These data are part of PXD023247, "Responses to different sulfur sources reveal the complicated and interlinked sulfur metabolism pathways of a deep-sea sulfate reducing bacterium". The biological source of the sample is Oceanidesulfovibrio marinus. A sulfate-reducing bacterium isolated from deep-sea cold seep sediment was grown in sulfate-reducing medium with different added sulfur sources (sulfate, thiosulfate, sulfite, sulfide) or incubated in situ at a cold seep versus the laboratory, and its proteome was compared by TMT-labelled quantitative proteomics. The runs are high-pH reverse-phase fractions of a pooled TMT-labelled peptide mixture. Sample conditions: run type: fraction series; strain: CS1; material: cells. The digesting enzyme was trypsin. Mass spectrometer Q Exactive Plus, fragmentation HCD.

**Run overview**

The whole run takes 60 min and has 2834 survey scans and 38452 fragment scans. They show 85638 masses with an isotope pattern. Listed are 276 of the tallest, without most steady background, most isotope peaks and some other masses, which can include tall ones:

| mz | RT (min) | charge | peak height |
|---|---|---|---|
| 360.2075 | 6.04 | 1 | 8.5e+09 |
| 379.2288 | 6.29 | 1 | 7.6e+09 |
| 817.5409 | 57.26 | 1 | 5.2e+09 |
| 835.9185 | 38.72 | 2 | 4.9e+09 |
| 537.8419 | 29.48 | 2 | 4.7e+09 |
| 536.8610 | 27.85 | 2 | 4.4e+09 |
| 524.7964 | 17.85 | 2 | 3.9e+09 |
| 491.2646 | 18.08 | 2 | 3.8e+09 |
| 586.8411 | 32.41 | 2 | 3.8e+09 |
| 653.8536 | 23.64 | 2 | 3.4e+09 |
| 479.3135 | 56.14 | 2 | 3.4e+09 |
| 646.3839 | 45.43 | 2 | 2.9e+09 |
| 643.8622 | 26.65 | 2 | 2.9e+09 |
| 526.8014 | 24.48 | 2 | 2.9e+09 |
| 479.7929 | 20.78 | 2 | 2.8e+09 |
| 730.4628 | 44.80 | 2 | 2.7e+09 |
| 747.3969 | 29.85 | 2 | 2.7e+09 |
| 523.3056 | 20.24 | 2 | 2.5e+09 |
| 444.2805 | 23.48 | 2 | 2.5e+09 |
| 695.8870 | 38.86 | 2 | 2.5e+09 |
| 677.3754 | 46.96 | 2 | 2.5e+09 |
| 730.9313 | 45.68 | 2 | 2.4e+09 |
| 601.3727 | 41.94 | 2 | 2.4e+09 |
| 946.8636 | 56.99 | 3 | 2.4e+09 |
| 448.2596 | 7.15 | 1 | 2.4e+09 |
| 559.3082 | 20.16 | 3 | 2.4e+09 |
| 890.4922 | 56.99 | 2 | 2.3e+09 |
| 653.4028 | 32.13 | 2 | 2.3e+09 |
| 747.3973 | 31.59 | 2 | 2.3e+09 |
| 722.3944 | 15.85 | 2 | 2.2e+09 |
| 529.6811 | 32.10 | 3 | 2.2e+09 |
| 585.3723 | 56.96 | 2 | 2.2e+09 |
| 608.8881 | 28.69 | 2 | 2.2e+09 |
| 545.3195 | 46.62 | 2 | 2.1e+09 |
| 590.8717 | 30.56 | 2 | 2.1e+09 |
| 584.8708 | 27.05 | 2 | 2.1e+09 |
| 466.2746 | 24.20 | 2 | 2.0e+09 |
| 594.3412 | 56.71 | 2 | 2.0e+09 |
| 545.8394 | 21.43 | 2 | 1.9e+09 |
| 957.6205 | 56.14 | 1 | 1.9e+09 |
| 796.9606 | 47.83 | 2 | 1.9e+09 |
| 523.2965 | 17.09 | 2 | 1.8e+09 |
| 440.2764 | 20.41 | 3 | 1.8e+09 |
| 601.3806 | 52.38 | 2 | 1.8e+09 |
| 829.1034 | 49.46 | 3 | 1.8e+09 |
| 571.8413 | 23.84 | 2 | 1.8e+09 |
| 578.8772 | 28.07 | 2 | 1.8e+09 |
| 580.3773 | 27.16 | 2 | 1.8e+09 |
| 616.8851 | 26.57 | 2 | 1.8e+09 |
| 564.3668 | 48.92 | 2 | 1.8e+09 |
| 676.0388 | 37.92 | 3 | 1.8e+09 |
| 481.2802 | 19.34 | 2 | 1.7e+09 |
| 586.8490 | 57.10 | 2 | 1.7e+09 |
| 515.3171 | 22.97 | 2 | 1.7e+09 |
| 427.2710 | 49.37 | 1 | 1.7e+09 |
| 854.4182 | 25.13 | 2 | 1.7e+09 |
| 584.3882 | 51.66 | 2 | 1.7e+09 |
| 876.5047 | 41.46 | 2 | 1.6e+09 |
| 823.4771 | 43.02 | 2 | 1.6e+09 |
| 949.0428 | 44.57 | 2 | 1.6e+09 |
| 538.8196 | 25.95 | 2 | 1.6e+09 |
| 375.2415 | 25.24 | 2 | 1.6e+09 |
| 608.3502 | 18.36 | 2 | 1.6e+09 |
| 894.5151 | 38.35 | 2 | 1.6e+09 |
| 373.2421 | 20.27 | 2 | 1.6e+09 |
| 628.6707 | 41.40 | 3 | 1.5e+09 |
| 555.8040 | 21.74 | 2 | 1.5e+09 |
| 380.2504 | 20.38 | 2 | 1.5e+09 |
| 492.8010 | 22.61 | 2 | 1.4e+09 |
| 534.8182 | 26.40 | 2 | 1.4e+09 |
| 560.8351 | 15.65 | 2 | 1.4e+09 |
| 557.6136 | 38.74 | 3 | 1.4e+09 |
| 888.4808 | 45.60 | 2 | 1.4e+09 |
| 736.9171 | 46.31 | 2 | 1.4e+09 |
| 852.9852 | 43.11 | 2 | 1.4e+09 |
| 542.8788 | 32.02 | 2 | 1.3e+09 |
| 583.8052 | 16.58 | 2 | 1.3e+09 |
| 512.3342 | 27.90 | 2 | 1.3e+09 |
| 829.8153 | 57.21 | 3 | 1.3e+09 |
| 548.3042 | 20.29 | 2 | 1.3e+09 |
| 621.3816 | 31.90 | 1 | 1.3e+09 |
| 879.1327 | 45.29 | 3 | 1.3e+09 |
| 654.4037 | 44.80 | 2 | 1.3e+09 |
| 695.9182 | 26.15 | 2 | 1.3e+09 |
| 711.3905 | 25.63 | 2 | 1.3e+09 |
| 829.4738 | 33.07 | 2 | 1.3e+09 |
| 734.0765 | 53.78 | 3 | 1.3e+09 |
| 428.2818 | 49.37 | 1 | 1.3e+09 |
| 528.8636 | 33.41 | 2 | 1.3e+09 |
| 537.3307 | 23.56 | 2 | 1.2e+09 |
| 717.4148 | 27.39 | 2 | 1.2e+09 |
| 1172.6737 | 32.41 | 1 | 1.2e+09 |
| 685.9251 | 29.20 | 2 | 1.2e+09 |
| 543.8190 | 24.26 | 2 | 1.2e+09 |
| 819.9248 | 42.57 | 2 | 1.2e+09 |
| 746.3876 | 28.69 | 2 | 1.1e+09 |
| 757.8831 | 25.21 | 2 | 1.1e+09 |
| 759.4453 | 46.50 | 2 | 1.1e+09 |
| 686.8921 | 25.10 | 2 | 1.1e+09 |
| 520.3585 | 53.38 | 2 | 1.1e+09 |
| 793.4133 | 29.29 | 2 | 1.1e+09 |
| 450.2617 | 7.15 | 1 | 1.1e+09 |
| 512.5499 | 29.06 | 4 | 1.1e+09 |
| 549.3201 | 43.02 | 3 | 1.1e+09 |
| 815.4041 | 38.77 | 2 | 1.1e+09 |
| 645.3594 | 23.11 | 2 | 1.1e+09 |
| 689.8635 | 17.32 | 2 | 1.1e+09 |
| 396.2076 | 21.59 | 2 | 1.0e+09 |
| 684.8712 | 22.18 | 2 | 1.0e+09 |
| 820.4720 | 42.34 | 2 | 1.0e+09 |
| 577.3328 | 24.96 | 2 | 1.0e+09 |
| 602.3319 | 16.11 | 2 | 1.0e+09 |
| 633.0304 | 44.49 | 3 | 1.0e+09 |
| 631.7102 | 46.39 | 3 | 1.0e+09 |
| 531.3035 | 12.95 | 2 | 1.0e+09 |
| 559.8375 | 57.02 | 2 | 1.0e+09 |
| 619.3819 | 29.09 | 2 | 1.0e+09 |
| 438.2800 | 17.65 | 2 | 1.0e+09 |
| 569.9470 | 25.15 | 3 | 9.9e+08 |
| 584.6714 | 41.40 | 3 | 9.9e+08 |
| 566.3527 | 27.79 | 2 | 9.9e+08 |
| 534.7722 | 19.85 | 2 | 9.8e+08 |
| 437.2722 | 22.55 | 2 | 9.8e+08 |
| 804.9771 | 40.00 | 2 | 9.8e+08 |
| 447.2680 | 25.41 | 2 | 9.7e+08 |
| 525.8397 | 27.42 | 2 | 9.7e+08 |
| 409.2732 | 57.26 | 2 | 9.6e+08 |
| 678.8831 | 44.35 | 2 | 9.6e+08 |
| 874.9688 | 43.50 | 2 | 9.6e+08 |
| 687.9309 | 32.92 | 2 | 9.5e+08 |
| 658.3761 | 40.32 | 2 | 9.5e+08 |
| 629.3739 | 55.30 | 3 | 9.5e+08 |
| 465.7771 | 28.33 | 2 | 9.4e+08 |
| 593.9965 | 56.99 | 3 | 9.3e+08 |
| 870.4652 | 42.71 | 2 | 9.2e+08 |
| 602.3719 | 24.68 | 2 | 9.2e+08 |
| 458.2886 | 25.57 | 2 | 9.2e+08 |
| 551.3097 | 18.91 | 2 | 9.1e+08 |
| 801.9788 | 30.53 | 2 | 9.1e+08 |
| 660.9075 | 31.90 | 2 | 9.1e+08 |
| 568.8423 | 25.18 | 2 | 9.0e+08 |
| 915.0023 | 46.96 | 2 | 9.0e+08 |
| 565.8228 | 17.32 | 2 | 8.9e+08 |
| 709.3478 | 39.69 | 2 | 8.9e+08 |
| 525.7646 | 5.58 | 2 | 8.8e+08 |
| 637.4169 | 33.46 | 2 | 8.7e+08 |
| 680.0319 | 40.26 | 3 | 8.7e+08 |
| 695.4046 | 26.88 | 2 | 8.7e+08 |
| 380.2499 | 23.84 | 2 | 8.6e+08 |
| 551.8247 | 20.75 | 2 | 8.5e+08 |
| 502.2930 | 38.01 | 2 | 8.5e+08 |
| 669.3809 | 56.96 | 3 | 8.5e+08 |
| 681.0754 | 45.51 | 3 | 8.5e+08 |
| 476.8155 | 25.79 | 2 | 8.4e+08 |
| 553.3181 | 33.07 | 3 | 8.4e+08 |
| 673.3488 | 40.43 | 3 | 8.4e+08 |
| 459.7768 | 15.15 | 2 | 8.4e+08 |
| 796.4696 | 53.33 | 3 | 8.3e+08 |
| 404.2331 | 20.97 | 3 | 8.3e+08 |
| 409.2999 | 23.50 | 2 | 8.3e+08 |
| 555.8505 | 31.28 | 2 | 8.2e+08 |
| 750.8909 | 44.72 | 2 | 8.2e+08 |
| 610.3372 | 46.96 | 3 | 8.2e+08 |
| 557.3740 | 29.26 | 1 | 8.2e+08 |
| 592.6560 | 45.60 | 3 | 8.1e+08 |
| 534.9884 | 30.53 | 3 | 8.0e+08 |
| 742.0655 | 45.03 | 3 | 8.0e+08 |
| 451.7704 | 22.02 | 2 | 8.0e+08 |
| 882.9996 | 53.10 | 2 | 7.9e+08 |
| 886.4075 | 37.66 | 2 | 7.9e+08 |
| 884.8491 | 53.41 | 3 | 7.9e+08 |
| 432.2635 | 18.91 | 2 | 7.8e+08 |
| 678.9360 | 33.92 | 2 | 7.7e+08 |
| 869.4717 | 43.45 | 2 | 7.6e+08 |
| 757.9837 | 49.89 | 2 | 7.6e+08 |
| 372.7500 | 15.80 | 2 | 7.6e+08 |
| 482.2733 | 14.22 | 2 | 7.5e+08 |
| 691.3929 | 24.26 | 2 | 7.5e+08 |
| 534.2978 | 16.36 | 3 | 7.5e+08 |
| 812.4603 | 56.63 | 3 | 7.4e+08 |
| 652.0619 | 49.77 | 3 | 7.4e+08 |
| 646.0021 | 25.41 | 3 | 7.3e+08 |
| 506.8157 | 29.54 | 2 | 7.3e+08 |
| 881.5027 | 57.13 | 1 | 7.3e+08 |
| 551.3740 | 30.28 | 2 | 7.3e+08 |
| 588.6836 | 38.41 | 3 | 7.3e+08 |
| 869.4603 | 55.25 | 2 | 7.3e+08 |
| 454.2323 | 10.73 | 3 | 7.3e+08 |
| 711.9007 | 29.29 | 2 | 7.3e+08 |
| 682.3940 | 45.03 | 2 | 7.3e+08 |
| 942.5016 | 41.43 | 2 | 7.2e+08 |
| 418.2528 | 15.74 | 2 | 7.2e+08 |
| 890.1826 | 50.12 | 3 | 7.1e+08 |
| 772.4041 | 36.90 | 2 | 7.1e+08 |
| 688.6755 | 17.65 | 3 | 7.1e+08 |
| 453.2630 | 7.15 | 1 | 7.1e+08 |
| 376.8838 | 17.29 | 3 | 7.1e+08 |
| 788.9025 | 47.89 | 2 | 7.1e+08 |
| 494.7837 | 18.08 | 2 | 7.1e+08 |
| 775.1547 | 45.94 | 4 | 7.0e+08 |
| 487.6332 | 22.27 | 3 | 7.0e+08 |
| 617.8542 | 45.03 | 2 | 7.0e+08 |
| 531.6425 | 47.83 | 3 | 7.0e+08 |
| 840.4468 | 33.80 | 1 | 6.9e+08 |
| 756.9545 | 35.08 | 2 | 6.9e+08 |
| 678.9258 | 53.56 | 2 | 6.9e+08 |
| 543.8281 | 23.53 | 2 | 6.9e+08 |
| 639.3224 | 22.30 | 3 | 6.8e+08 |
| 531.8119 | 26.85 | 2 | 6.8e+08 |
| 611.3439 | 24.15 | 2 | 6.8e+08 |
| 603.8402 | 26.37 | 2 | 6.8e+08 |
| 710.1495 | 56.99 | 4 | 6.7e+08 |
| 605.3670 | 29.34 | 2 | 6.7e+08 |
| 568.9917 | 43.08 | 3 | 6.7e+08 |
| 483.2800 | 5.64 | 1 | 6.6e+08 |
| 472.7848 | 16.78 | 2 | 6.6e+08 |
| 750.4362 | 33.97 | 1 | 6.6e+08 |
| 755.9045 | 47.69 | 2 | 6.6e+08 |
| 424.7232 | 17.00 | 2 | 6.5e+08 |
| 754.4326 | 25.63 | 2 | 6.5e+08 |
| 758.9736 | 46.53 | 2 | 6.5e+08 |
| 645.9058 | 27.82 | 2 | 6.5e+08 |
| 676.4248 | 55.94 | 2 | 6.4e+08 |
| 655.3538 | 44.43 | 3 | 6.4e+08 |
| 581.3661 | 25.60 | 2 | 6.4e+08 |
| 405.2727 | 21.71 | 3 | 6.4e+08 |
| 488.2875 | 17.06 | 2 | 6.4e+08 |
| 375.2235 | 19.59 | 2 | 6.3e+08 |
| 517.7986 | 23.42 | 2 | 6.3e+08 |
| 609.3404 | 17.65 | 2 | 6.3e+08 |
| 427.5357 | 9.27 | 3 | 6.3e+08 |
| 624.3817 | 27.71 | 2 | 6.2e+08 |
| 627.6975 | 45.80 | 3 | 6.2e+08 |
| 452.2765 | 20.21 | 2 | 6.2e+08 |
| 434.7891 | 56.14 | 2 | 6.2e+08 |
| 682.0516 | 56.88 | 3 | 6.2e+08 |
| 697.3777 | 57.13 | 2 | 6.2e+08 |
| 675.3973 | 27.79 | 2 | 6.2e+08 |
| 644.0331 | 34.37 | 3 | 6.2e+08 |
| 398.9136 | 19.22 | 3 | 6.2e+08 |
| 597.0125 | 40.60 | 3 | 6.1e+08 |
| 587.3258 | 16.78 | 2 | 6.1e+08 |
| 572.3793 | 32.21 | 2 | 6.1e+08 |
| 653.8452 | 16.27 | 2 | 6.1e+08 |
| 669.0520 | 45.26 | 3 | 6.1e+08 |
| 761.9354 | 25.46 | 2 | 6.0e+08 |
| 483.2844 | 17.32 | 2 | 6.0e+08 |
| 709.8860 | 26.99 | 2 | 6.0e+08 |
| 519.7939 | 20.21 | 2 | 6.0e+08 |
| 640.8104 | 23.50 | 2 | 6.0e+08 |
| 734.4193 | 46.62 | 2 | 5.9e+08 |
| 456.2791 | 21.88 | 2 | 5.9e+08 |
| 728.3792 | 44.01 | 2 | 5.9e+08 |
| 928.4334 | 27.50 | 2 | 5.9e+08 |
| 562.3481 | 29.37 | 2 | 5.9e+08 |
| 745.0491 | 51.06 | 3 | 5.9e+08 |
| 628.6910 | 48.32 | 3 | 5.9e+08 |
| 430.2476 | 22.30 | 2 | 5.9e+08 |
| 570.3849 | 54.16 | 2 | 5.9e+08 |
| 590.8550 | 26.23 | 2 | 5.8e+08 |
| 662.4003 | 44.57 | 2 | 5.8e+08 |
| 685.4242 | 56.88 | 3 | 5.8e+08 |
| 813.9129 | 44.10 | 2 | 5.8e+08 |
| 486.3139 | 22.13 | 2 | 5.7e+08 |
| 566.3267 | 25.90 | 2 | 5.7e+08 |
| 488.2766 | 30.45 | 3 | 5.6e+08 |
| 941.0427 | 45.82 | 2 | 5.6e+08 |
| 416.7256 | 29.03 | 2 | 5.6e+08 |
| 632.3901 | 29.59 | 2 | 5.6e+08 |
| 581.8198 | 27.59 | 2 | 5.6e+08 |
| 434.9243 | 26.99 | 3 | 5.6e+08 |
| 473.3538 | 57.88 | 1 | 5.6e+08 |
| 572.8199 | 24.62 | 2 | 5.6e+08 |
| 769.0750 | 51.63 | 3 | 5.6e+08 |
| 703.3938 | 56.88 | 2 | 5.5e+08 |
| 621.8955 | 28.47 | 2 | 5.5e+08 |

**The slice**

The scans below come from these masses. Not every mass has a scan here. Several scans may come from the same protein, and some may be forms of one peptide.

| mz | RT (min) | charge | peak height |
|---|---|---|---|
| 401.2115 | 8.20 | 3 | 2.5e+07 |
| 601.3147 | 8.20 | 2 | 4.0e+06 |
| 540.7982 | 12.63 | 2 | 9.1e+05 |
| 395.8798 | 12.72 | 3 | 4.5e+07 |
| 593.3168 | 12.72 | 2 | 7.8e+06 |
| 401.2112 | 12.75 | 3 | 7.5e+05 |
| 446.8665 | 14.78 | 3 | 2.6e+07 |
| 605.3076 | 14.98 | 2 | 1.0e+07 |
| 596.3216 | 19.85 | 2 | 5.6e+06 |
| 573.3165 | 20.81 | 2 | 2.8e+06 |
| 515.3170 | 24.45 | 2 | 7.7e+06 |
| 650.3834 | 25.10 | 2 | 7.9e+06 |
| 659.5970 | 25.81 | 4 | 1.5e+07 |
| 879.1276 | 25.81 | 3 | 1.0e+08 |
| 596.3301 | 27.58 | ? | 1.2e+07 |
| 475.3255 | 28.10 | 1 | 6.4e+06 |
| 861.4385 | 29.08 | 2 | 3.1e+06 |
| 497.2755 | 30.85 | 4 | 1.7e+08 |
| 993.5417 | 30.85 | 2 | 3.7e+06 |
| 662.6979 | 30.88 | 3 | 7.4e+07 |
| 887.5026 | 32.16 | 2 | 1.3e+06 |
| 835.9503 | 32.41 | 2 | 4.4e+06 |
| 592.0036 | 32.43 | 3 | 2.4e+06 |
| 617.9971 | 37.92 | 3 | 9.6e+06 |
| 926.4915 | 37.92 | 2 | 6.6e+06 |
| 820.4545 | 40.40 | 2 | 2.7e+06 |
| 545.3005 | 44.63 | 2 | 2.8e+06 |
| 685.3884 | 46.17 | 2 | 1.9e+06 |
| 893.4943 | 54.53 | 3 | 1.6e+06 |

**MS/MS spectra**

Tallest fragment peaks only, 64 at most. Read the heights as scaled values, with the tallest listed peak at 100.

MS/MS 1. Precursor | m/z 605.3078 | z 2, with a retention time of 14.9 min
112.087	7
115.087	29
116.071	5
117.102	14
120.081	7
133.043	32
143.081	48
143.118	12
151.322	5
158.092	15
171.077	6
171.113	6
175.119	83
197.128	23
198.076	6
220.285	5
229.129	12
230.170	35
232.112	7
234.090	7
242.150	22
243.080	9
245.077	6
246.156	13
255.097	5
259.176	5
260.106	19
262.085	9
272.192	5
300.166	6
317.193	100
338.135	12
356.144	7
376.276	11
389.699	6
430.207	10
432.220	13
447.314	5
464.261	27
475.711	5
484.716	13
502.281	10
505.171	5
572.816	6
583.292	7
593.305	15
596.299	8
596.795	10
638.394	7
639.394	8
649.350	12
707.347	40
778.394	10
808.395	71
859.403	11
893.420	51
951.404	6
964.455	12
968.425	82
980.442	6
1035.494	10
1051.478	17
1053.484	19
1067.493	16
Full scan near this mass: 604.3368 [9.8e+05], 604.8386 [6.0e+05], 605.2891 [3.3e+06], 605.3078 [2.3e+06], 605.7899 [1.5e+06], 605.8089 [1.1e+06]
Ions assigned:
y1 +R 175.119
y2 +A 246.156
y3 +A 317.193
y4 +D 432.220
b3 +[TMT6plex]-GNT 502.281
b4 +F 649.350
b5 +E 778.394
b6 +D 893.420
b7 +A 964.455
b8 +A 1035.494
y1-NH3 158.092
y2-NH3 229.129
y3-NH3 300.166
precursor-H2O 2+ 596.299
precursor-NH3 2+ 596.795
imm(R-NH3) 112.087
imm(F) 120.081
intact tag 230.170
Best hit: [TMT6plex]-GNTFEDAAR
ID confidence: 99%
Lower-ranked matches: n/a
Protein: Cystathionine gamma-synthase family protein (E8L03_07280, A0ABX6NDU8)

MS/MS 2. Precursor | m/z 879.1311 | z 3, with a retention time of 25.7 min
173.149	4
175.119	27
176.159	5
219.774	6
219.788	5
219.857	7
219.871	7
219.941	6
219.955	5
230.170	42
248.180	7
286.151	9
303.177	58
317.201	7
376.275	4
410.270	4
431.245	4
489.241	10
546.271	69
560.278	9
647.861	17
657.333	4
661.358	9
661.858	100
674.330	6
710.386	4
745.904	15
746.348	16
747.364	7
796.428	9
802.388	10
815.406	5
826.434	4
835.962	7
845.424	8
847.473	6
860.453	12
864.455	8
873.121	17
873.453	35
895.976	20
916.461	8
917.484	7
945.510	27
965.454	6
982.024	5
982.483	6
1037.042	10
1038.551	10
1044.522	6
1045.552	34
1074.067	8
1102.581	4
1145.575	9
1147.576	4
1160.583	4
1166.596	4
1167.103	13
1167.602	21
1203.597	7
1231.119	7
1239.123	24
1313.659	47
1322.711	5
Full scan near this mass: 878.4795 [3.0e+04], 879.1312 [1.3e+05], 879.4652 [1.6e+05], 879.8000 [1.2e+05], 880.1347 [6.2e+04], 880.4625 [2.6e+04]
Ions assigned:
y1 +R 175.119
y2 +Q 303.177
y4 +GE 489.241
y5 +A 560.278
y7 +VW 845.424
y8 +A 916.461
y9 +Q 1044.522
y10 +T 1145.575
y12 +PA 1313.659
y12 2+ 657.333
y13 2+ +K[TMT6plex] 835.962
y16 2+ +QQY 1045.552
b1 +[TMT6plex]-S 317.201
b2 +N 431.245
b3 +D 546.271
b4 +Q 674.330
b5 +Q 802.388
b6 +Y 965.454
b7 +K[TMT6plex] 1322.711
b7 2+ 661.858
b8 2+ +P 710.386
b9 2+ +A 745.904
b10 2+ +T 796.428
b11 2+ +Q 860.453
b12 2+ +A 895.976
b13 2+ +V 945.510
b14 2+ +W 1038.551
b15 2+ +A 1074.067
b16 2+ +G 1102.581
b17 2+ +E 1167.103
b18 2+ +Q 1231.119
y2-NH3 286.151
y16-NH3 2+ 1037.042
precursor-H2O 3+ 873.121
precursor-NH3 3+ 873.453
intact tag 230.170
b17 2+ isotope 1167.602
Best hit: [TMT6plex]-SNDQQYK[TMT6plex]PATQAVWAGEQR
ID confidence: 99%
Lower-ranked matches: n/a
Protein: Cystathionine gamma-synthase family protein (E8L03_07280, A0ABX6NDU8)

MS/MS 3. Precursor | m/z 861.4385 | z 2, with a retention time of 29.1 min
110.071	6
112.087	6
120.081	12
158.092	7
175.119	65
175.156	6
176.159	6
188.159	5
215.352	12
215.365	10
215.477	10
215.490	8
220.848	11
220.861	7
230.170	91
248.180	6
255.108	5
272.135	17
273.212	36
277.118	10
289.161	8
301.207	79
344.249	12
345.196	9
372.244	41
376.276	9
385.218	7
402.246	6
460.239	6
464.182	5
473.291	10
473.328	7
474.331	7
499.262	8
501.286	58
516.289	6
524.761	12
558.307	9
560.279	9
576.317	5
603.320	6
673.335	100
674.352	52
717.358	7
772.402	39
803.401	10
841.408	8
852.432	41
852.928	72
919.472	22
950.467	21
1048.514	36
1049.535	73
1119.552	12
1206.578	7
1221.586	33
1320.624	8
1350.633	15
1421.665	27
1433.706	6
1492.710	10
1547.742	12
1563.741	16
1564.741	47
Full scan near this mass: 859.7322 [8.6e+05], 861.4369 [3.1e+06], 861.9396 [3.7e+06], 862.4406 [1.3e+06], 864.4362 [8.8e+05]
Ions assigned:
y1 +R 175.119
y2 +N 289.161
y3 +L 402.246
y4 +N 516.289
y5 +S 603.320
y6 +A 674.352
y7 +E 803.401
y8 +F 950.467
y9 +V 1049.535
y11 +GD 1221.586
y12 +E 1350.633
y13 +A 1421.665
b1 +[TMT6plex]-A 301.207
b2 +A 372.244
b3 +E 501.286
b4 +G 558.307
b5 +D 673.335
b6 +V 772.402
b7 +F 919.472
b8 +E 1048.514
b9 +A 1119.552
b10 +S 1206.578
b11 +N 1320.624
b12 +L 1433.706
b13 +N 1547.742
y1-NH3 158.092
y2-NH3 272.135
y3-NH3 385.218
y4-NH3 499.262
a1 273.212
a2 344.249
a3 473.291
precursor-H2O 2+ 852.432
precursor-NH3 2+ 852.928
internal FE 277.118
imm(R-NH3) 112.087
imm(F) 120.081
intact tag 230.170
Best hit: [TMT6plex]-AAEGDVFEASNLNR
ID confidence: 99%
Lower-ranked matches: n/a
Protein: HesA/MoeB/ThiF family protein (E8L03_06805, A0ABX6NEK3)

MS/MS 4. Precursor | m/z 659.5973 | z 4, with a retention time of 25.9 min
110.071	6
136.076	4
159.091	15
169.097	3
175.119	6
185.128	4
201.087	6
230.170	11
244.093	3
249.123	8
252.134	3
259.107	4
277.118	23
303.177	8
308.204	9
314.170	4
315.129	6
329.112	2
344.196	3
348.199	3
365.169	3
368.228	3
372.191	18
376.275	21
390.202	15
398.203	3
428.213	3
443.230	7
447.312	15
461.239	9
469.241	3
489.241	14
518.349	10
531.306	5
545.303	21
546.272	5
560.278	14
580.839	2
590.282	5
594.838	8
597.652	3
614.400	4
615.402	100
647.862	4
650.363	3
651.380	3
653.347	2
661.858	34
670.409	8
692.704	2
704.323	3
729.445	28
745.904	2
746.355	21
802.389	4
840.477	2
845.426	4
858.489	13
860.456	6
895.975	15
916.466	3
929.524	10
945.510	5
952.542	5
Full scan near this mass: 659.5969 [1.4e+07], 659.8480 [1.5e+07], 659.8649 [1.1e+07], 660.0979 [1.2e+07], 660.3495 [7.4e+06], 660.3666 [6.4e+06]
The same neutral mass as scan 2, at another charge and at about the same time. Recurring here: that scan's b12 2+, b13 2+, y1, y2, y4, y5, y7 and y8.
Ions assigned:
y1 +R 175.119
y2 +Q 303.177
y4 +GE 489.241
y5 +A 560.278
y6 +W 746.355
y7 +V 845.426
y8 +A 916.466
b3 +[TMT6plex]-SND 546.272
b5 +QQ 802.389
b7 2+ +YK[TMT6plex] 661.858
b9 2+ +PA 745.904
b11 2+ +TQ 860.456
b12 2+ +A 895.975
b13 2+ +V 945.510
y6-NH3 2+ 365.169
b7-NH3 2+ 653.347
internal GEQ 315.129
internal PATQ 398.203
internal PATQA 469.241
imm(Y) 136.076
imm(W) 159.091
intact tag 230.170
Best hit: [TMT6plex]-SNDQQYK[TMT6plex]PATQAVWAGEQR
ID confidence: 99%
Lower-ranked matches: n/a
Protein: Cystathionine gamma-synthase family protein (E8L03_07280, A0ABX6NDU8)

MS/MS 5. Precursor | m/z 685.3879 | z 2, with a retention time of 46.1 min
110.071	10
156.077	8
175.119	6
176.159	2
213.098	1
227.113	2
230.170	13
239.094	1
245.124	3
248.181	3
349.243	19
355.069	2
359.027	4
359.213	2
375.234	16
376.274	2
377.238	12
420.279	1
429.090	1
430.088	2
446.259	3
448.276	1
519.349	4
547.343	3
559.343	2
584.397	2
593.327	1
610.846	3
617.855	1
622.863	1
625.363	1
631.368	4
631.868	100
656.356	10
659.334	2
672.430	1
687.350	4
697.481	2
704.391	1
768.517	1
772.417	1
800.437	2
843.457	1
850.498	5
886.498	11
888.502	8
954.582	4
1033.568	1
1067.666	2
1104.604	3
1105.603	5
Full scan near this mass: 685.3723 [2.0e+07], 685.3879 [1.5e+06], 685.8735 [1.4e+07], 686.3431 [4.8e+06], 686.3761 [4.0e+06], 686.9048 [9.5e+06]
Ions assigned:
y1 +H 156.077
y2 +A 227.113
b1 +[TMT6plex]-F 377.238
b2 +A 448.276
b3 +V 547.343
a1 349.243
a2 420.279
a3 519.349
imm(H) 110.071
intact tag 230.170
Best hit: [TMT6plex]-FAVPVLEGTAH
ID confidence: 40%
Lower-ranked matches: n/a
Protein: SDR family NAD(P)-dependent oxidoreductase (E8L03_09485, A0ABX6NEX9), if the peptide is right

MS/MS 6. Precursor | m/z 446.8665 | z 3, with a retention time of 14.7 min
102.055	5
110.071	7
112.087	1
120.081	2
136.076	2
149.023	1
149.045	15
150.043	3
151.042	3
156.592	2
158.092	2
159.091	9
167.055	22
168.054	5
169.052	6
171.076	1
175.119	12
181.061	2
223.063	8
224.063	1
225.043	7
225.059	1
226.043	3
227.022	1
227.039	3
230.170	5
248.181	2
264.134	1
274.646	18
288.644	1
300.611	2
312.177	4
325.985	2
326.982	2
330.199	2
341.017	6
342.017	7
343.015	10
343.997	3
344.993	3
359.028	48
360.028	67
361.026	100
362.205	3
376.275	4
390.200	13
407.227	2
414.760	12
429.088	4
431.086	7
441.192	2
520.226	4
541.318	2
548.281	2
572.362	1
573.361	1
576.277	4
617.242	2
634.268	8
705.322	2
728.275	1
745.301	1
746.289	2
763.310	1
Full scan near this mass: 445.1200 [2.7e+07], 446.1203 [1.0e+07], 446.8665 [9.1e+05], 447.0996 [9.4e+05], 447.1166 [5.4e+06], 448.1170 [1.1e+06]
Ions assigned: no ion series assigned
Best hit: unknown

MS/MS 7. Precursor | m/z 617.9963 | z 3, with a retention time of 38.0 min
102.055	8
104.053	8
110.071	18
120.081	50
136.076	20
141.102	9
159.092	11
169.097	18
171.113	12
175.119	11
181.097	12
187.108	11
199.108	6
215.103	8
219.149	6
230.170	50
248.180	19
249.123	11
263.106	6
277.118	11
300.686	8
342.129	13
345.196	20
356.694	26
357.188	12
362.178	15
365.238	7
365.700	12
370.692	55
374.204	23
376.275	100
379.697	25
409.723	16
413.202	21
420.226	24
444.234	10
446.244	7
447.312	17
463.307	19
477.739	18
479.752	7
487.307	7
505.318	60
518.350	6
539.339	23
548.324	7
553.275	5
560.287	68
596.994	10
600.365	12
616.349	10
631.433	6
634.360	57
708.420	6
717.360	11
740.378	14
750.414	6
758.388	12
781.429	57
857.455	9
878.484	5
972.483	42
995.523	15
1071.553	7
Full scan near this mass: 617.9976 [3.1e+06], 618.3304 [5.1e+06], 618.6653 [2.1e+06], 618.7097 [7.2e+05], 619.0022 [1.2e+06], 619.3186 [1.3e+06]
Ions assigned:
y1 +K[TMT6plex] 376.275
y2 +E 505.318
y3 +E 634.360
y4 +F 781.429
y6 +DV 995.523
b1 +[TMT6plex]-N[Deamidated] 345.196
b2 +T 446.244
b3 +N 560.287
b5 +PT 758.388
b6 +V 857.455
b7 +D 972.483
b8 +V 1071.553
y2-H2O 487.307
y3-H2O 616.349
b5-H2O 740.378
internal PT-CO 171.113
internal PT-H2O 181.097
internal VD-CO 187.108
internal PT 199.108
internal VD 215.103
internal FE-CO 249.123
internal FE 277.118
internal PTVD 413.202
imm(E) 102.055
imm(F) 120.081
intact tag 230.170
Best hit: [TMT6plex]-N[Deamidated]TNPTVDVFEEK[TMT6plex]
ID confidence: 99%
Lower-ranked matches: n/a
Protein: Cystathionine gamma-synthase family protein (E8L03_07280, A0ABX6NDU8)

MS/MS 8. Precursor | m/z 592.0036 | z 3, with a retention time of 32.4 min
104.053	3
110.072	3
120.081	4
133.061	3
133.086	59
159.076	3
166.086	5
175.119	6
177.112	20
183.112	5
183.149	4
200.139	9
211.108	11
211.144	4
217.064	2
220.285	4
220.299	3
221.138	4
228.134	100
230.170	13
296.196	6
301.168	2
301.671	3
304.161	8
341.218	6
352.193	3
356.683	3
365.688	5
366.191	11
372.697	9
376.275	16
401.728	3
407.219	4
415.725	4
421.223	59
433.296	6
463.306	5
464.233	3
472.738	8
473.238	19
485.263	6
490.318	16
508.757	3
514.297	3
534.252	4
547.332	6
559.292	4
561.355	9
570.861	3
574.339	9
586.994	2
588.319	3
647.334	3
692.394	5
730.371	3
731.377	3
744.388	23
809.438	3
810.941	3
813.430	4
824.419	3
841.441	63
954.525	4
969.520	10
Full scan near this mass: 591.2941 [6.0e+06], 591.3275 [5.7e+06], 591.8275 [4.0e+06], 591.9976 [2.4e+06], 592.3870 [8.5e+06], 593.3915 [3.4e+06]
Ions assigned:
y1 +K[TMT6plex] 376.275
y2 +G 433.296
y3 +G 490.318
y4 +A 561.355
y5 +M 692.394
b3 +[TMT6plex]-EQT 588.319
b6 +PGA 813.430
b8 +VG 969.520
imm(M) 104.053
intact tag 230.170
Best hit: [TMT6plex]-EQTPGAVGIMAGGK[TMT6plex]
ID confidence: 90%
Lower-ranked matches: n/a
Protein: Glycosyltransferase (E8L03_00805, A0ABX6NAC9)

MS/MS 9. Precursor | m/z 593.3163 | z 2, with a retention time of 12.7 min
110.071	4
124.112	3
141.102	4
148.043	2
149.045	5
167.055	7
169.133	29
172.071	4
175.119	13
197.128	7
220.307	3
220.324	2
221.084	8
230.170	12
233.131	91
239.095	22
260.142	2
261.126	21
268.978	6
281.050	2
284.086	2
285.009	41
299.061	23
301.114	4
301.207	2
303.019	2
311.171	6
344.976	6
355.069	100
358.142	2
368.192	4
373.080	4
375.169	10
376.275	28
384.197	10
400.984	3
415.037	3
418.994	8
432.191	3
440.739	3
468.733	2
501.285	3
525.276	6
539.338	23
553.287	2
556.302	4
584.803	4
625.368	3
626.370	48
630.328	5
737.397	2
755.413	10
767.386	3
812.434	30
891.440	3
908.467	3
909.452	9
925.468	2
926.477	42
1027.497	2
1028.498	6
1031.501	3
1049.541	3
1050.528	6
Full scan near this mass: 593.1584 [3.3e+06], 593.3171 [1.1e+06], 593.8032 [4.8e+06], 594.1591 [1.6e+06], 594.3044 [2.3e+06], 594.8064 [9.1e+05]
Ions assigned:
y1 +R 175.119
y4 +HLM 556.302
b1 +[TMT6plex]-A 301.207
b3 +AE 501.285
b4 +E 630.328
b5 +H 767.386
b5 2+ 384.197
b6 2+ +L 440.739
precursor-NH3 2+ 584.803
imm(H) 110.071
intact tag 230.170
Best hit: [TMT6plex]-AAEEHLMR
ID confidence: 90%
Lower-ranked matches: n/a
Protein: SDR family NAD(P)-dependent oxidoreductase (E8L03_09485, A0ABX6NEX9)

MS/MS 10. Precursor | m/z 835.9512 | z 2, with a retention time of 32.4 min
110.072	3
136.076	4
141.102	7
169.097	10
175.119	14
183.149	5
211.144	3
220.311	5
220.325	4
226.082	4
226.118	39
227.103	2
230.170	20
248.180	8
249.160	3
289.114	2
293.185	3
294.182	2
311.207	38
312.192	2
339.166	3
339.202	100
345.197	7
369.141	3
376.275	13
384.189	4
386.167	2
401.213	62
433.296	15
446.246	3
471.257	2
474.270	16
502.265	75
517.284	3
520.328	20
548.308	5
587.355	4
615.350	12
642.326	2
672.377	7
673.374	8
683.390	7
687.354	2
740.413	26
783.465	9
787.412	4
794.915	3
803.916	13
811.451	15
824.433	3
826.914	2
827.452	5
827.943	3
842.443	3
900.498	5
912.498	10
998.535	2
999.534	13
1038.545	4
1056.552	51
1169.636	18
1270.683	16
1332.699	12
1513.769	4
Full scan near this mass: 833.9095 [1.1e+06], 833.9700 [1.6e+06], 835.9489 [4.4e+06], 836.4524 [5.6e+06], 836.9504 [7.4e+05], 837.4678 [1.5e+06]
Ions assigned:
y1 +R 175.119
y3 +PE 401.213
y9 998.535
b1 +[TMT6plex]-D 345.197
b2 +T 446.246
b3 +A 517.284
b5 +GV 673.374
b6 +N 787.412
b7 +I 900.498
b11 1270.683
y3-NH3 384.189
intact tag 230.170
Best hit: [TMT6plex]-DTAGVNIVGVDPER
ID confidence: 99%
Lower-ranked matches: n/a
Protein: ABC transporter permease (E8L03_18685, A0ABX6NJJ3)

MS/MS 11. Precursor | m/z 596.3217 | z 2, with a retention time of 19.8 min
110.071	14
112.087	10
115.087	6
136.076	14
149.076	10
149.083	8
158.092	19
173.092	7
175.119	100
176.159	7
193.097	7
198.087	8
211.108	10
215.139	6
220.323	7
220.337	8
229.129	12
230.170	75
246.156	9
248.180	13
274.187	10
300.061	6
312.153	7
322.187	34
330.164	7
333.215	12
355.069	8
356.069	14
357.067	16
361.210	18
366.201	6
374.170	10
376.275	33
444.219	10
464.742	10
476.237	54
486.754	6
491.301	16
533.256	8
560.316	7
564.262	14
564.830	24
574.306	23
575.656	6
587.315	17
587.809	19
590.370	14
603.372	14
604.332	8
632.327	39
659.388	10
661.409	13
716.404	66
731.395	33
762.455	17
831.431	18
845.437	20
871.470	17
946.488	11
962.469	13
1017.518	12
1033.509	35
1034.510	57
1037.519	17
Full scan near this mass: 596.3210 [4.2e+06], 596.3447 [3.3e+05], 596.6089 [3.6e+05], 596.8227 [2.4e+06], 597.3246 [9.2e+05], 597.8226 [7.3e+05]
Ions assigned:
y1 +R 175.119
y2 +A 246.156
y5 +VNT 560.316
y6 +V 659.388
y7 +G 716.404
y8 +D 831.431
b1 +[TMT6plex]-M 361.210
b2 +D 476.237
b3 +G 533.256
b4 +V 632.327
b5 +V 731.395
b6 +N 845.437
b7 +T 946.488
b8 +A 1017.518
y1-NH3 158.092
y2-NH3 229.129
y4-NH3 444.219
a1 333.215
a4 604.332
precursor-H2O 2+ 587.315
precursor-NH3 2+ 587.809
internal TA 173.092
imm(R-NH3) 112.087
intact tag 230.170
Best hit: [TMT6plex]-MDGVVNTAR
ID confidence: 99%
Lower-ranked matches: n/a
Protein: ABC transporter permease (E8L03_18685, A0ABX6NJJ3)

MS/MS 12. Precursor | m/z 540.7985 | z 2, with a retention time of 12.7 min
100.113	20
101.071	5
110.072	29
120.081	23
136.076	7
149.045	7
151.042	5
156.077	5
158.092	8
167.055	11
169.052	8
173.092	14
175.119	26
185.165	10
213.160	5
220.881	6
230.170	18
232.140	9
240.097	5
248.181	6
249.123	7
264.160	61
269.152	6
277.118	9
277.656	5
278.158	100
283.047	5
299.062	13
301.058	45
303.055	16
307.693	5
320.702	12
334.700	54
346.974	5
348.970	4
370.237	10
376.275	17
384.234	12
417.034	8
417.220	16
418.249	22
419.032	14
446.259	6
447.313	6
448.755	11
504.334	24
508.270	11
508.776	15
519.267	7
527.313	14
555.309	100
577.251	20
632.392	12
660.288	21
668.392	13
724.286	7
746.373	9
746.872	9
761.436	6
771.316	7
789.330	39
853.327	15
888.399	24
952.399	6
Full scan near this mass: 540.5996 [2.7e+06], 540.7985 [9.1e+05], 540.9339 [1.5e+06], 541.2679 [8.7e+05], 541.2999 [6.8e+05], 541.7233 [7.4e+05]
Ions assigned:
y1 +K[TMT6plex] 376.275
y2 +A 447.313
y3 +G 504.334
y4 +Q 632.392
y5 +E 761.436
b2 +TA 173.092
imm(Q) 101.071
imm(F) 120.081
intact tag 230.170
Best hit: TAFEQGAK[TMT6plex]
ID confidence: 90%
Lower-ranked matches: n/a
Protein: Glycosyltransferase (E8L03_00805, A0ABX6NAC9)

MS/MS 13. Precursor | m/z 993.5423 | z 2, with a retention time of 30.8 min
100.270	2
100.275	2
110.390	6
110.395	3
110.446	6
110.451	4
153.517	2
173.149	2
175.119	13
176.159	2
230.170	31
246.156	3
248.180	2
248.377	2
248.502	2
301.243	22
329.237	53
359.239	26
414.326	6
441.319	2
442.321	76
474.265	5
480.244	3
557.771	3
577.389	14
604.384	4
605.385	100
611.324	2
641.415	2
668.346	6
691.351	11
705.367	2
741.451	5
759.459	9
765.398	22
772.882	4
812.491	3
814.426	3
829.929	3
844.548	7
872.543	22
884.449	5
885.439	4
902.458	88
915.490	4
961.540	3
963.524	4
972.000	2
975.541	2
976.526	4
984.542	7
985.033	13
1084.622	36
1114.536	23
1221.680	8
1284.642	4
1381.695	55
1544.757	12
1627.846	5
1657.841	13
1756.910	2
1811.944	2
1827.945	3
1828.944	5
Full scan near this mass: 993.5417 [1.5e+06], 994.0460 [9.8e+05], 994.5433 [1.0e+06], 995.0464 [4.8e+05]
Ions assigned:
y1 +R 175.119
y2 +A 246.156
y3 +I 359.239
y4 +D 474.265
y5 +H 611.324
y6 +G 668.346
y7 +P 765.398
y8 +H 902.458
y10 +PD 1114.536
y10 2+ 557.771
y12 +GL 1284.642
y13 +P 1381.695
y13 2+ 691.351
y14 +Y 1544.757
y14 2+ 772.882
y15 +L 1657.841
b1 +[TMT6plex]-V 329.237
b2 +L 442.321
b3 +Y 605.385
b5 +PG 759.459
b6 +L 872.543
b8 +PD 1084.622
b9 +H 1221.680
b13 1627.846
b13 2+ 814.426
y8-H2O 884.449
y8-NH3 885.439
b5-H2O 741.451
a1 301.243
a2 414.326
a3 577.389
a6 844.548
precursor-H2O 2+ 984.542
precursor-NH3 2+ 985.033
internal PGLPD 480.244
intact tag 230.170
Best hit: [TMT6plex]-VLYPGLPDHPGHDIAR
ID confidence: 99%
Lower-ranked matches: n/a
Protein: Cystathionine gamma-synthase family protein (E8L03_07280, A0ABX6NDU8)

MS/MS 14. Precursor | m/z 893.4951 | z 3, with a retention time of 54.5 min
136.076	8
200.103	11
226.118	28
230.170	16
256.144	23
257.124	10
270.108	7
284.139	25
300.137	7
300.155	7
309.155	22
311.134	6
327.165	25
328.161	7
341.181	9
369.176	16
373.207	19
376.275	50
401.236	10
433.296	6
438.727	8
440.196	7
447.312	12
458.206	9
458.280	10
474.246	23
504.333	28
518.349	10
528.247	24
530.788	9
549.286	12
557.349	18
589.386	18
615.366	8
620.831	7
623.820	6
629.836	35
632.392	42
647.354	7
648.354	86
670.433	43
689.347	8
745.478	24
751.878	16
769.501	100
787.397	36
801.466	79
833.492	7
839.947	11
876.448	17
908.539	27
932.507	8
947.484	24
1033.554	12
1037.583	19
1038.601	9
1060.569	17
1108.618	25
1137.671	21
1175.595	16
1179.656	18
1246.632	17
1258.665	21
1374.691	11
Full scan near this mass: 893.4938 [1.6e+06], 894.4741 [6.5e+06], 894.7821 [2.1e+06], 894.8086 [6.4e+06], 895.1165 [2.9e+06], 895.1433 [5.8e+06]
Ions assigned:
y1 +K[TMT6plex] 376.275
y2 +A 447.312
y3 +A 518.349
y4 +A 589.386
y6 +PD 801.466
y6 2+ 401.236
y7 +M 932.507
y8 +T 1033.554
y10 +PQ 1258.665
y10 2+ 629.836
b2 +[TMT6plex]-EV 458.280
b3 +V 557.349
b4 +L 670.433
b5 +V 769.501
b8 +PN[Deamidated]G 1038.601
b9 +V 1137.671
y10-H2O 2+ 620.831
internal PN[Deamidated]G 270.108
internal PQT-H2O 309.155
internal PQT 327.165
internal VPN[Deamidated]G 369.176
internal PQTM 458.206
intact tag 230.170
Best hit: [TMT6plex]-EVVLVPN[Deamidated]GVPWPQTMPDAAAK[TMT6plex]
ID confidence: 95%
Lower-ranked matches: n/a
Protein: Glycosyltransferase (E8L03_00805, A0ABX6NAC9)

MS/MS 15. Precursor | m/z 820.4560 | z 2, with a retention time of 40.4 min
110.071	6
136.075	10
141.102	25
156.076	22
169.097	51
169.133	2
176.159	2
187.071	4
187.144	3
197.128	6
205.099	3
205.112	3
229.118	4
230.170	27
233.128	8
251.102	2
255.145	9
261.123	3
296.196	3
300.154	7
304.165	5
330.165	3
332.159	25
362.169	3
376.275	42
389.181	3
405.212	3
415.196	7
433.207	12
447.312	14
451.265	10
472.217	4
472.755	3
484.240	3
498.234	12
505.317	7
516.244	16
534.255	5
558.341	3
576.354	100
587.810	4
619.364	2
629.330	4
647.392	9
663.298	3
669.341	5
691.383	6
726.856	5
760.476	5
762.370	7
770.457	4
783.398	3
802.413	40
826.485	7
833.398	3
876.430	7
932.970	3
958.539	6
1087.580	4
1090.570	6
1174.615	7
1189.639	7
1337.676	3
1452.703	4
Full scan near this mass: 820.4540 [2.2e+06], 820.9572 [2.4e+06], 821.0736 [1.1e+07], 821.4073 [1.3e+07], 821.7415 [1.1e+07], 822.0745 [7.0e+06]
Ions assigned:
y1 +H 156.076
y2 +V 255.145
y4 +PV 451.265
b3 +[TMT6plex]-LFE 619.364
b8 1090.570
b9 +V 1189.639
imm(H) 110.071
intact tag 230.170
Best hit: [TMT6plex]-LFEGNATQVPVVH
ID confidence: 40%
Lower-ranked matches: n/a
Protein: Cystathionine gamma-synthase family protein (E8L03_07280, A0ABX6NDU8), if the peptide is right

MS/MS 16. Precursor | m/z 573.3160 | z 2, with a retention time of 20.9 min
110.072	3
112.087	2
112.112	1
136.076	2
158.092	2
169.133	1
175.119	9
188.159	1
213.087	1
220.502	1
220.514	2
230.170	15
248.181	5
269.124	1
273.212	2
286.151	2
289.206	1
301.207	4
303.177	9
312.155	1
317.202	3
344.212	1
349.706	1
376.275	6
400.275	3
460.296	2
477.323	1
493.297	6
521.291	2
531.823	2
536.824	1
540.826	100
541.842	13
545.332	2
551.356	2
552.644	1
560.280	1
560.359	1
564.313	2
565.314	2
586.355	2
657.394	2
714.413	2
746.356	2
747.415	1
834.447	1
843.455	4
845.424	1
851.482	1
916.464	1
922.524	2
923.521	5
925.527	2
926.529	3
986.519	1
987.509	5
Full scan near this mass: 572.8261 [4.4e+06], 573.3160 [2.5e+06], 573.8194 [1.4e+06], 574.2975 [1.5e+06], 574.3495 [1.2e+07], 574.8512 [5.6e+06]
Relative to scan 4, this peptide measures about 1489.74 Da lighter. Shared peaks include that scan's y1, y2, y5, y6 and y7.
Ions assigned:
y1 +R 175.119
y2 +Q 303.177
y5 +AGE 560.280
y6 +W 746.356
y7 +V 845.424
b1 +[TMT6plex]-A 301.207
b2 +V 400.275
b3 +W 586.355
b4 +A 657.394
b5 +G 714.413
b6 +E 843.455
y1-NH3 158.092
y2-NH3 286.151
a1 273.212
precursor-H2O 2+ 564.313
imm(R-NH3) 112.087
intact tag 230.170
Best hit: [TMT6plex]-AVWAGEQR
ID confidence: 99%
Lower-ranked matches: n/a
Protein: Cystathionine gamma-synthase family protein (E8L03_07280, A0ABX6NDU8)

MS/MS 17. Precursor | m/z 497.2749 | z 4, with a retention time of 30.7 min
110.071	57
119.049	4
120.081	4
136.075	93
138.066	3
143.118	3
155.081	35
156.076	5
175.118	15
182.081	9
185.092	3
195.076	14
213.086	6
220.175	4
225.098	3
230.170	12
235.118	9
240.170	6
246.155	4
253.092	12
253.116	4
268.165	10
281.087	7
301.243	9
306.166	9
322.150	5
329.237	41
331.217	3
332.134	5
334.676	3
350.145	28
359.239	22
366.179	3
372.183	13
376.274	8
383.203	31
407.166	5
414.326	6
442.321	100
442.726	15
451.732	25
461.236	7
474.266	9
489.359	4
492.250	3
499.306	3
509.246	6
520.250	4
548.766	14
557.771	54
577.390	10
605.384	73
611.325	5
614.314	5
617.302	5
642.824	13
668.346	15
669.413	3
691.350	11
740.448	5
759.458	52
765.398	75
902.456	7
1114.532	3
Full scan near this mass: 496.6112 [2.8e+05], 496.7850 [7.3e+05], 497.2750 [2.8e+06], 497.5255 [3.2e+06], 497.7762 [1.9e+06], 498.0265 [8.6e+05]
The same neutral mass as scan 13, at another charge and at about the same time. The peaks in common include scan 13's y4, y5, y6, y7, y8, y10, y10 2+ and y13 2+.
Ions assigned:
y1 +R 175.118
y2 +A 246.155
y3 +I 359.239
y4 +D 474.266
y5 +H 611.325
y5 2+ 306.166
y6 +G 668.346
y6 2+ 334.676
y7 +P 765.398
y7 2+ 383.203
y8 +H 902.456
y8 2+ 451.732
y9 2+ +D 509.246
y10 +P 1114.532
y10 2+ 557.771
y10 3+ 372.183
y11 2+ +L 614.314
y12 2+ +G 642.824
y13 2+ +P 691.350
y13 3+ 461.236
b1 +[TMT6plex]-V 329.237
b2 +L 442.321
b3 +Y 605.384
b5 +PG 759.458
y8-H2O 2+ 442.726
y10-H2O 2+ 548.766
a1 301.243
a2 414.326
a3 577.390
internal PG 155.081
internal PD-CO 185.092
internal PD 213.086
internal DH-CO 225.098
internal HP 235.118
internal DH 253.092
internal PGL 268.165
internal PDH 350.145
internal HDI 366.179
internal DHPG 407.166
internal PGHDI 520.250
internal PGLPDH 617.302
imm(H) 110.071
imm(Y) 136.075
intact tag 230.170
Best hit: [TMT6plex]-VLYPGLPDHPGHDIAR
ID confidence: 99%
Lower-ranked matches: n/a
Protein: Cystathionine gamma-synthase family protein (E8L03_07280, A0ABX6NDU8)

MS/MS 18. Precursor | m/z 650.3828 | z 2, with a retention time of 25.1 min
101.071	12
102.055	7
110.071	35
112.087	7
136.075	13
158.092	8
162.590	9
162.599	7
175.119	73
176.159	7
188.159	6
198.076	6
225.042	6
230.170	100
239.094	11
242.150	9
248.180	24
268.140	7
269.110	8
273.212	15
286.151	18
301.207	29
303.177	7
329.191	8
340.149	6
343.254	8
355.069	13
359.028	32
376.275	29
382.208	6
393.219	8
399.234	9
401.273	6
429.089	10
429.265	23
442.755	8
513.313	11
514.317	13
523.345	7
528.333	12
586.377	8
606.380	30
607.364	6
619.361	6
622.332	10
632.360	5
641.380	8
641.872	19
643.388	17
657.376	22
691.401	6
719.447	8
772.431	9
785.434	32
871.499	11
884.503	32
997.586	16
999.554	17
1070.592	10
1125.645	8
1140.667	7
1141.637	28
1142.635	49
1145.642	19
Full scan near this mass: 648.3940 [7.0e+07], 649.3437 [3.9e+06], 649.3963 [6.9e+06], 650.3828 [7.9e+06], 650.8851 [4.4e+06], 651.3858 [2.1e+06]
Ions assigned: no ion series assigned
Best hit: no confident match

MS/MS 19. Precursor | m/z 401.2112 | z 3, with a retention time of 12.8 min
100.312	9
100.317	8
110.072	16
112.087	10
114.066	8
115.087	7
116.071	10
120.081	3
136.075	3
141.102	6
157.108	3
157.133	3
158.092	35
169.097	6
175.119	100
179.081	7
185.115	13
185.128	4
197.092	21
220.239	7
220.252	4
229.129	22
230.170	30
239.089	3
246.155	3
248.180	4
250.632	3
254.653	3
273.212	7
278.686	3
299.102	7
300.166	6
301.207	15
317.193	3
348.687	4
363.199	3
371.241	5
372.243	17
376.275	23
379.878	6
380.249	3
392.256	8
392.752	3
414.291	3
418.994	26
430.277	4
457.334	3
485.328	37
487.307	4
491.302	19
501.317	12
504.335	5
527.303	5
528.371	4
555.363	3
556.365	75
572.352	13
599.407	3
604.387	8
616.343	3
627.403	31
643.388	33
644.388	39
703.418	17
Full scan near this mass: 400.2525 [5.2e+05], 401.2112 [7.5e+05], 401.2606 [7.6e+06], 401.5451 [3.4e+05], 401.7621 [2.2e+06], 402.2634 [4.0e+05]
Ions assigned:
y1 +R 175.119
b1 +[TMT6plex]-A 301.207
b2 +A 372.243
y1-H2O 157.108
y1-NH3 158.092
y3-CH4SO 371.241
a1 273.212
precursor-CH4SO 3+ 379.878
imm(H) 110.072
imm(R-NH3) 112.087
intact tag 230.170
Best hit: [TMT6plex]-AAEEHLM[Oxidation]R
ID confidence: 85%
Lower-ranked matches: n/a
Protein: SDR family NAD(P)-dependent oxidoreductase (E8L03_09485, A0ABX6NEX9)

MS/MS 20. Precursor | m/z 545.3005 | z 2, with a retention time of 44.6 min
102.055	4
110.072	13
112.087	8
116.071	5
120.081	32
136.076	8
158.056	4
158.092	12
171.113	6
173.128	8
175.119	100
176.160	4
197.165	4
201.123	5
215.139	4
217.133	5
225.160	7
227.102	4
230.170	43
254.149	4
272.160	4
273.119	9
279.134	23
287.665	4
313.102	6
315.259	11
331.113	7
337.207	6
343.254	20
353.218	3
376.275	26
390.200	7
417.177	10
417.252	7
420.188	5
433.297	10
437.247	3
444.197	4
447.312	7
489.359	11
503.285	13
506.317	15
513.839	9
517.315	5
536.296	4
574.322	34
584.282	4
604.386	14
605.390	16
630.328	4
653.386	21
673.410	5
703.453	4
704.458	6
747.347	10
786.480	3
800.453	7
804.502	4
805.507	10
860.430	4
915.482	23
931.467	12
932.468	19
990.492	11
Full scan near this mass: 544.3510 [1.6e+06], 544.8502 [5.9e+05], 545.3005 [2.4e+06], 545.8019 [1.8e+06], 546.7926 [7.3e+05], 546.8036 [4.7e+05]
Ions assigned: no ion series assigned
Best hit: none found

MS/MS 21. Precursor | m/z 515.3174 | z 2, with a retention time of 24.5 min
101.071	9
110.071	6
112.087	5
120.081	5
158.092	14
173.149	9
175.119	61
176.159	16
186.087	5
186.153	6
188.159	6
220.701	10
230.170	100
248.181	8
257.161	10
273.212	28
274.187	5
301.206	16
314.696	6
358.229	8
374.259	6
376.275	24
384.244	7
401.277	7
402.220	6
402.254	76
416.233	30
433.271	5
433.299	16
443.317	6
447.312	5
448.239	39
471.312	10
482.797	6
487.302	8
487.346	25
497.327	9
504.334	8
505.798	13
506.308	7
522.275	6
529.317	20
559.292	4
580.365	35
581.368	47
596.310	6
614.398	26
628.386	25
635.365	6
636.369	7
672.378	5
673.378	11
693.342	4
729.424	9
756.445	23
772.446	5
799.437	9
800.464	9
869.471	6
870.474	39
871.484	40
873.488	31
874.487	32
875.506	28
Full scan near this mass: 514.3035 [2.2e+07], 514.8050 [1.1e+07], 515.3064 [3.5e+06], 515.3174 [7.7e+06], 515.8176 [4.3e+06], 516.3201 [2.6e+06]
Ions assigned:
y1 +R 175.119
y2 +V 274.187
y5 +LVQ 614.398
y6 +D 729.424
b1 +[TMT6plex]-A 301.206
b2 +D 416.233
b3 +L 529.317
b4 +V 628.386
b5 +Q 756.445
y1-NH3 158.092
y2-NH3 257.161
a1 273.212
precursor-H2O 2+ 506.308
imm(Q) 101.071
imm(R-NH3) 112.087
intact tag 230.170
Best hit: [TMT6plex]-ADLVQVR
ID confidence: 99%
Lower-ranked matches: n/a
Protein: Alpha-D-ribose 1-methylphosphonate 5-triphosphate diphosphatase (E8L03_02955, A0ABX6NDS3)

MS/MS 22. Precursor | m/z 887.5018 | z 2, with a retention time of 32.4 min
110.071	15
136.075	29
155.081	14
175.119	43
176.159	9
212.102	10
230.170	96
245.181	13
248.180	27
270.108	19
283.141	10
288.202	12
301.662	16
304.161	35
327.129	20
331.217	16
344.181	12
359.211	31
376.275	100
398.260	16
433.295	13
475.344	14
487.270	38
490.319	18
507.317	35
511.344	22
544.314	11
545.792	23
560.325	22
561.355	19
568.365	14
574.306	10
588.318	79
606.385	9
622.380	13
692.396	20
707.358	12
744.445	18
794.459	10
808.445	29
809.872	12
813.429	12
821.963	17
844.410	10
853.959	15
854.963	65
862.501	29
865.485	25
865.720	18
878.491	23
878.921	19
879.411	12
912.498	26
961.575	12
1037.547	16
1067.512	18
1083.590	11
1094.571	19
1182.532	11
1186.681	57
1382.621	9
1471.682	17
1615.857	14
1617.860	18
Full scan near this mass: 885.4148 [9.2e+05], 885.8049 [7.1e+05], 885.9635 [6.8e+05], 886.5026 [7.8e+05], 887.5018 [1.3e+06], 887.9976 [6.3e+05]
The same neutral mass as scan 8, at another charge and at about the same time. Recurring here: scan 8's b3, b6, y1, y2, y3, y4 and y5.
Ions assigned:
y1 +K[TMT6plex] 376.275
y2 +G 433.295
y3 +G 490.319
y4 +A 561.355
y5 +M 692.396
y7 +GI 862.501
y8 +V 961.575
y11 +PGA 1186.681
b1 +[TMT6plex]-E 359.211
b2 +Q 487.270
b3 +T 588.318
b6 +PGA 813.429
b7 +V 912.498
a1 331.217
a3 560.325
precursor-H2O 2+ 878.491
intact tag 230.170
Best hit: [TMT6plex]-EQTPGAVGIMAGGK[TMT6plex]
ID confidence: 99%
Lower-ranked matches: n/a
Protein: Glycosyltransferase (E8L03_00805, A0ABX6NAC9)

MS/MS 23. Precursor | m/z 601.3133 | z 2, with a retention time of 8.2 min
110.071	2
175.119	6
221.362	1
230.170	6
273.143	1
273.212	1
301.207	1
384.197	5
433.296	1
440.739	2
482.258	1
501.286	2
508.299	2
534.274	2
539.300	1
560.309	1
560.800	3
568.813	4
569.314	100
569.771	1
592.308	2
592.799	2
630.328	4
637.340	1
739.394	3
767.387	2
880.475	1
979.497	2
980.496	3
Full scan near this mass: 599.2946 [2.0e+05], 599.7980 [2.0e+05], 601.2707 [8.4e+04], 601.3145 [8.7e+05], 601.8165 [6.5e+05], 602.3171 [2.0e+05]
Compared with scan 9, the neutral mass is about 15.99 Da heavier. Shared peaks include scan 9's b1, b3, b4, b5, b5 2+, b6 2+ and y1.
Ions assigned:
y1 +R 175.119
b1 +[TMT6plex]-A 301.207
b3 +AE 501.286
b4 +E 630.328
b5 +H 767.387
b5 2+ 384.197
b6 +L 880.475
b6 2+ 440.739
y4-CH4SO 508.299
y5-CH4SO 637.340
a1 273.212
a5 739.394
precursor-CH4SO 2+ 569.314
precursor-H2O 2+ 592.308
precursor-NH3 2+ 592.799
imm(H) 110.071
intact tag 230.170
Best hit: [TMT6plex]-AAEEHLM[Oxidation]R
ID confidence: 99%
Lower-ranked matches: n/a
Protein: SDR family NAD(P)-dependent oxidoreductase (E8L03_09485, A0ABX6NEX9)

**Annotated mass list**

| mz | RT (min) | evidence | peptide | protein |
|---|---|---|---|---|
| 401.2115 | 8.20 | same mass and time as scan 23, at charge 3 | [TMT6plex]-AAEEHLM[Oxidation]R | SDR family NAD(P)-dependent oxidoreductase (A0ABX6NEX9) |
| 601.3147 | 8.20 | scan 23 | [TMT6plex]-AAEEHLM[Oxidation]R | SDR family NAD(P)-dependent oxidoreductase (A0ABX6NEX9) |
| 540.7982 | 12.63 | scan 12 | TAFEQGAK[TMT6plex] | Glycosyltransferase (A0ABX6NAC9) |
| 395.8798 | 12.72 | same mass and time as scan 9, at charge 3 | [TMT6plex]-AAEEHLMR | SDR family NAD(P)-dependent oxidoreductase (A0ABX6NEX9) |
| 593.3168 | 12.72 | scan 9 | [TMT6plex]-AAEEHLMR | SDR family NAD(P)-dependent oxidoreductase (A0ABX6NEX9) |
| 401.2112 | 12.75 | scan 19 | [TMT6plex]-AAEEHLM[Oxidation]R | SDR family NAD(P)-dependent oxidoreductase (A0ABX6NEX9) |
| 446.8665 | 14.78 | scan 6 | unlabelled | - |
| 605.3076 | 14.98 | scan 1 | [TMT6plex]-GNTFEDAAR | Cystathionine gamma-synthase family protein (A0ABX6NDU8) |
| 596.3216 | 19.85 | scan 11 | [TMT6plex]-MDGVVNTAR | ABC transporter permease (A0ABX6NJJ3) |
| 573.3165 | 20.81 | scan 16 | [TMT6plex]-AVWAGEQR | Cystathionine gamma-synthase family protein (A0ABX6NDU8) |
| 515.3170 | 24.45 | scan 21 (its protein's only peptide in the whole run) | [TMT6plex]-ADLVQVR | Alpha-D-ribose 1-methylphosphonate 5-triphosphate diphosphatase (A0ABX6NDS3) (rests on one peptide) |
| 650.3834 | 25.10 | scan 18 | unlabelled | - |
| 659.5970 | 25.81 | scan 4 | [TMT6plex]-SNDQQYK[TMT6plex]PATQAVWAGEQR | Cystathionine gamma-synthase family protein (A0ABX6NDU8) |
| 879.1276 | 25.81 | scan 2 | [TMT6plex]-SNDQQYK[TMT6plex]PATQAVWAGEQR | Cystathionine gamma-synthase family protein (A0ABX6NDU8) |
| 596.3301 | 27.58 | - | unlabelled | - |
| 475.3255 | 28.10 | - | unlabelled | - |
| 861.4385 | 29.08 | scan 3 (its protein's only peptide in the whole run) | [TMT6plex]-AAEGDVFEASNLNR | HesA/MoeB/ThiF family protein (A0ABX6NEK3) (rests on one peptide) |
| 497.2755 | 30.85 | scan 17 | [TMT6plex]-VLYPGLPDHPGHDIAR | Cystathionine gamma-synthase family protein (A0ABX6NDU8) |
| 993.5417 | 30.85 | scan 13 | [TMT6plex]-VLYPGLPDHPGHDIAR | Cystathionine gamma-synthase family protein (A0ABX6NDU8) |
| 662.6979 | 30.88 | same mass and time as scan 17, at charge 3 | [TMT6plex]-VLYPGLPDHPGHDIAR | Cystathionine gamma-synthase family protein (A0ABX6NDU8) |
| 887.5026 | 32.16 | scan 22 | [TMT6plex]-EQTPGAVGIMAGGK[TMT6plex] | Glycosyltransferase (A0ABX6NAC9) |
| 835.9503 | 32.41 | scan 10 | [TMT6plex]-DTAGVNIVGVDPER | ABC transporter permease (A0ABX6NJJ3) |
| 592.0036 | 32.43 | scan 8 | [TMT6plex]-EQTPGAVGIMAGGK[TMT6plex] | Glycosyltransferase (A0ABX6NAC9) |
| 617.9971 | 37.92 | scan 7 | [TMT6plex]-N[Deamidated]TNPTVDVFEEK[TMT6plex] | Cystathionine gamma-synthase family protein (A0ABX6NDU8) |
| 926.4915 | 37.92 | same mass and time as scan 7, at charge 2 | [TMT6plex]-N[Deamidated]TNPTVDVFEEK[TMT6plex] | Cystathionine gamma-synthase family protein (A0ABX6NDU8) |
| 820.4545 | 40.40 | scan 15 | [TMT6plex]-LFEGNATQVPVVH (only a guess) | Cystathionine gamma-synthase family protein (A0ABX6NDU8), if the peptide is right |
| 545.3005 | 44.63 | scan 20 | unlabelled | - |
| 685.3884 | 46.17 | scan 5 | [TMT6plex]-FAVPVLEGTAH (only a guess) | SDR family NAD(P)-dependent oxidoreductase (A0ABX6NEX9), if the peptide is right |
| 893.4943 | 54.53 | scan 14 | [TMT6plex]-EVVLVPN[Deamidated]GVPWPQTMPDAAAK[TMT6plex] | Glycosyltransferase (A0ABX6NAC9) |

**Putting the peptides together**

- Scans 1, 2, 4, 7, 13, 16 and 17: 5 peptides of Cystathionine gamma-synthase family protein (E8L03_07280, A0ABX6NDU8). These scans cover residues 2-20, 61-72, 286-301 and 317-325 of its 393 residues. Scan 15 may belong here too.
- Scans 8, 12, 14 and 22: 3 peptides of Glycosyltransferase (E8L03_00805, A0ABX6NAC9). These scans cover residues 166-186, 229-242 and 343-350 of its 370 residues.
- Scans 10 and 11: 2 peptides of ABC transporter permease (E8L03_18685, A0ABX6NJJ3). These scans cover residues 100-122 of its 412 residues.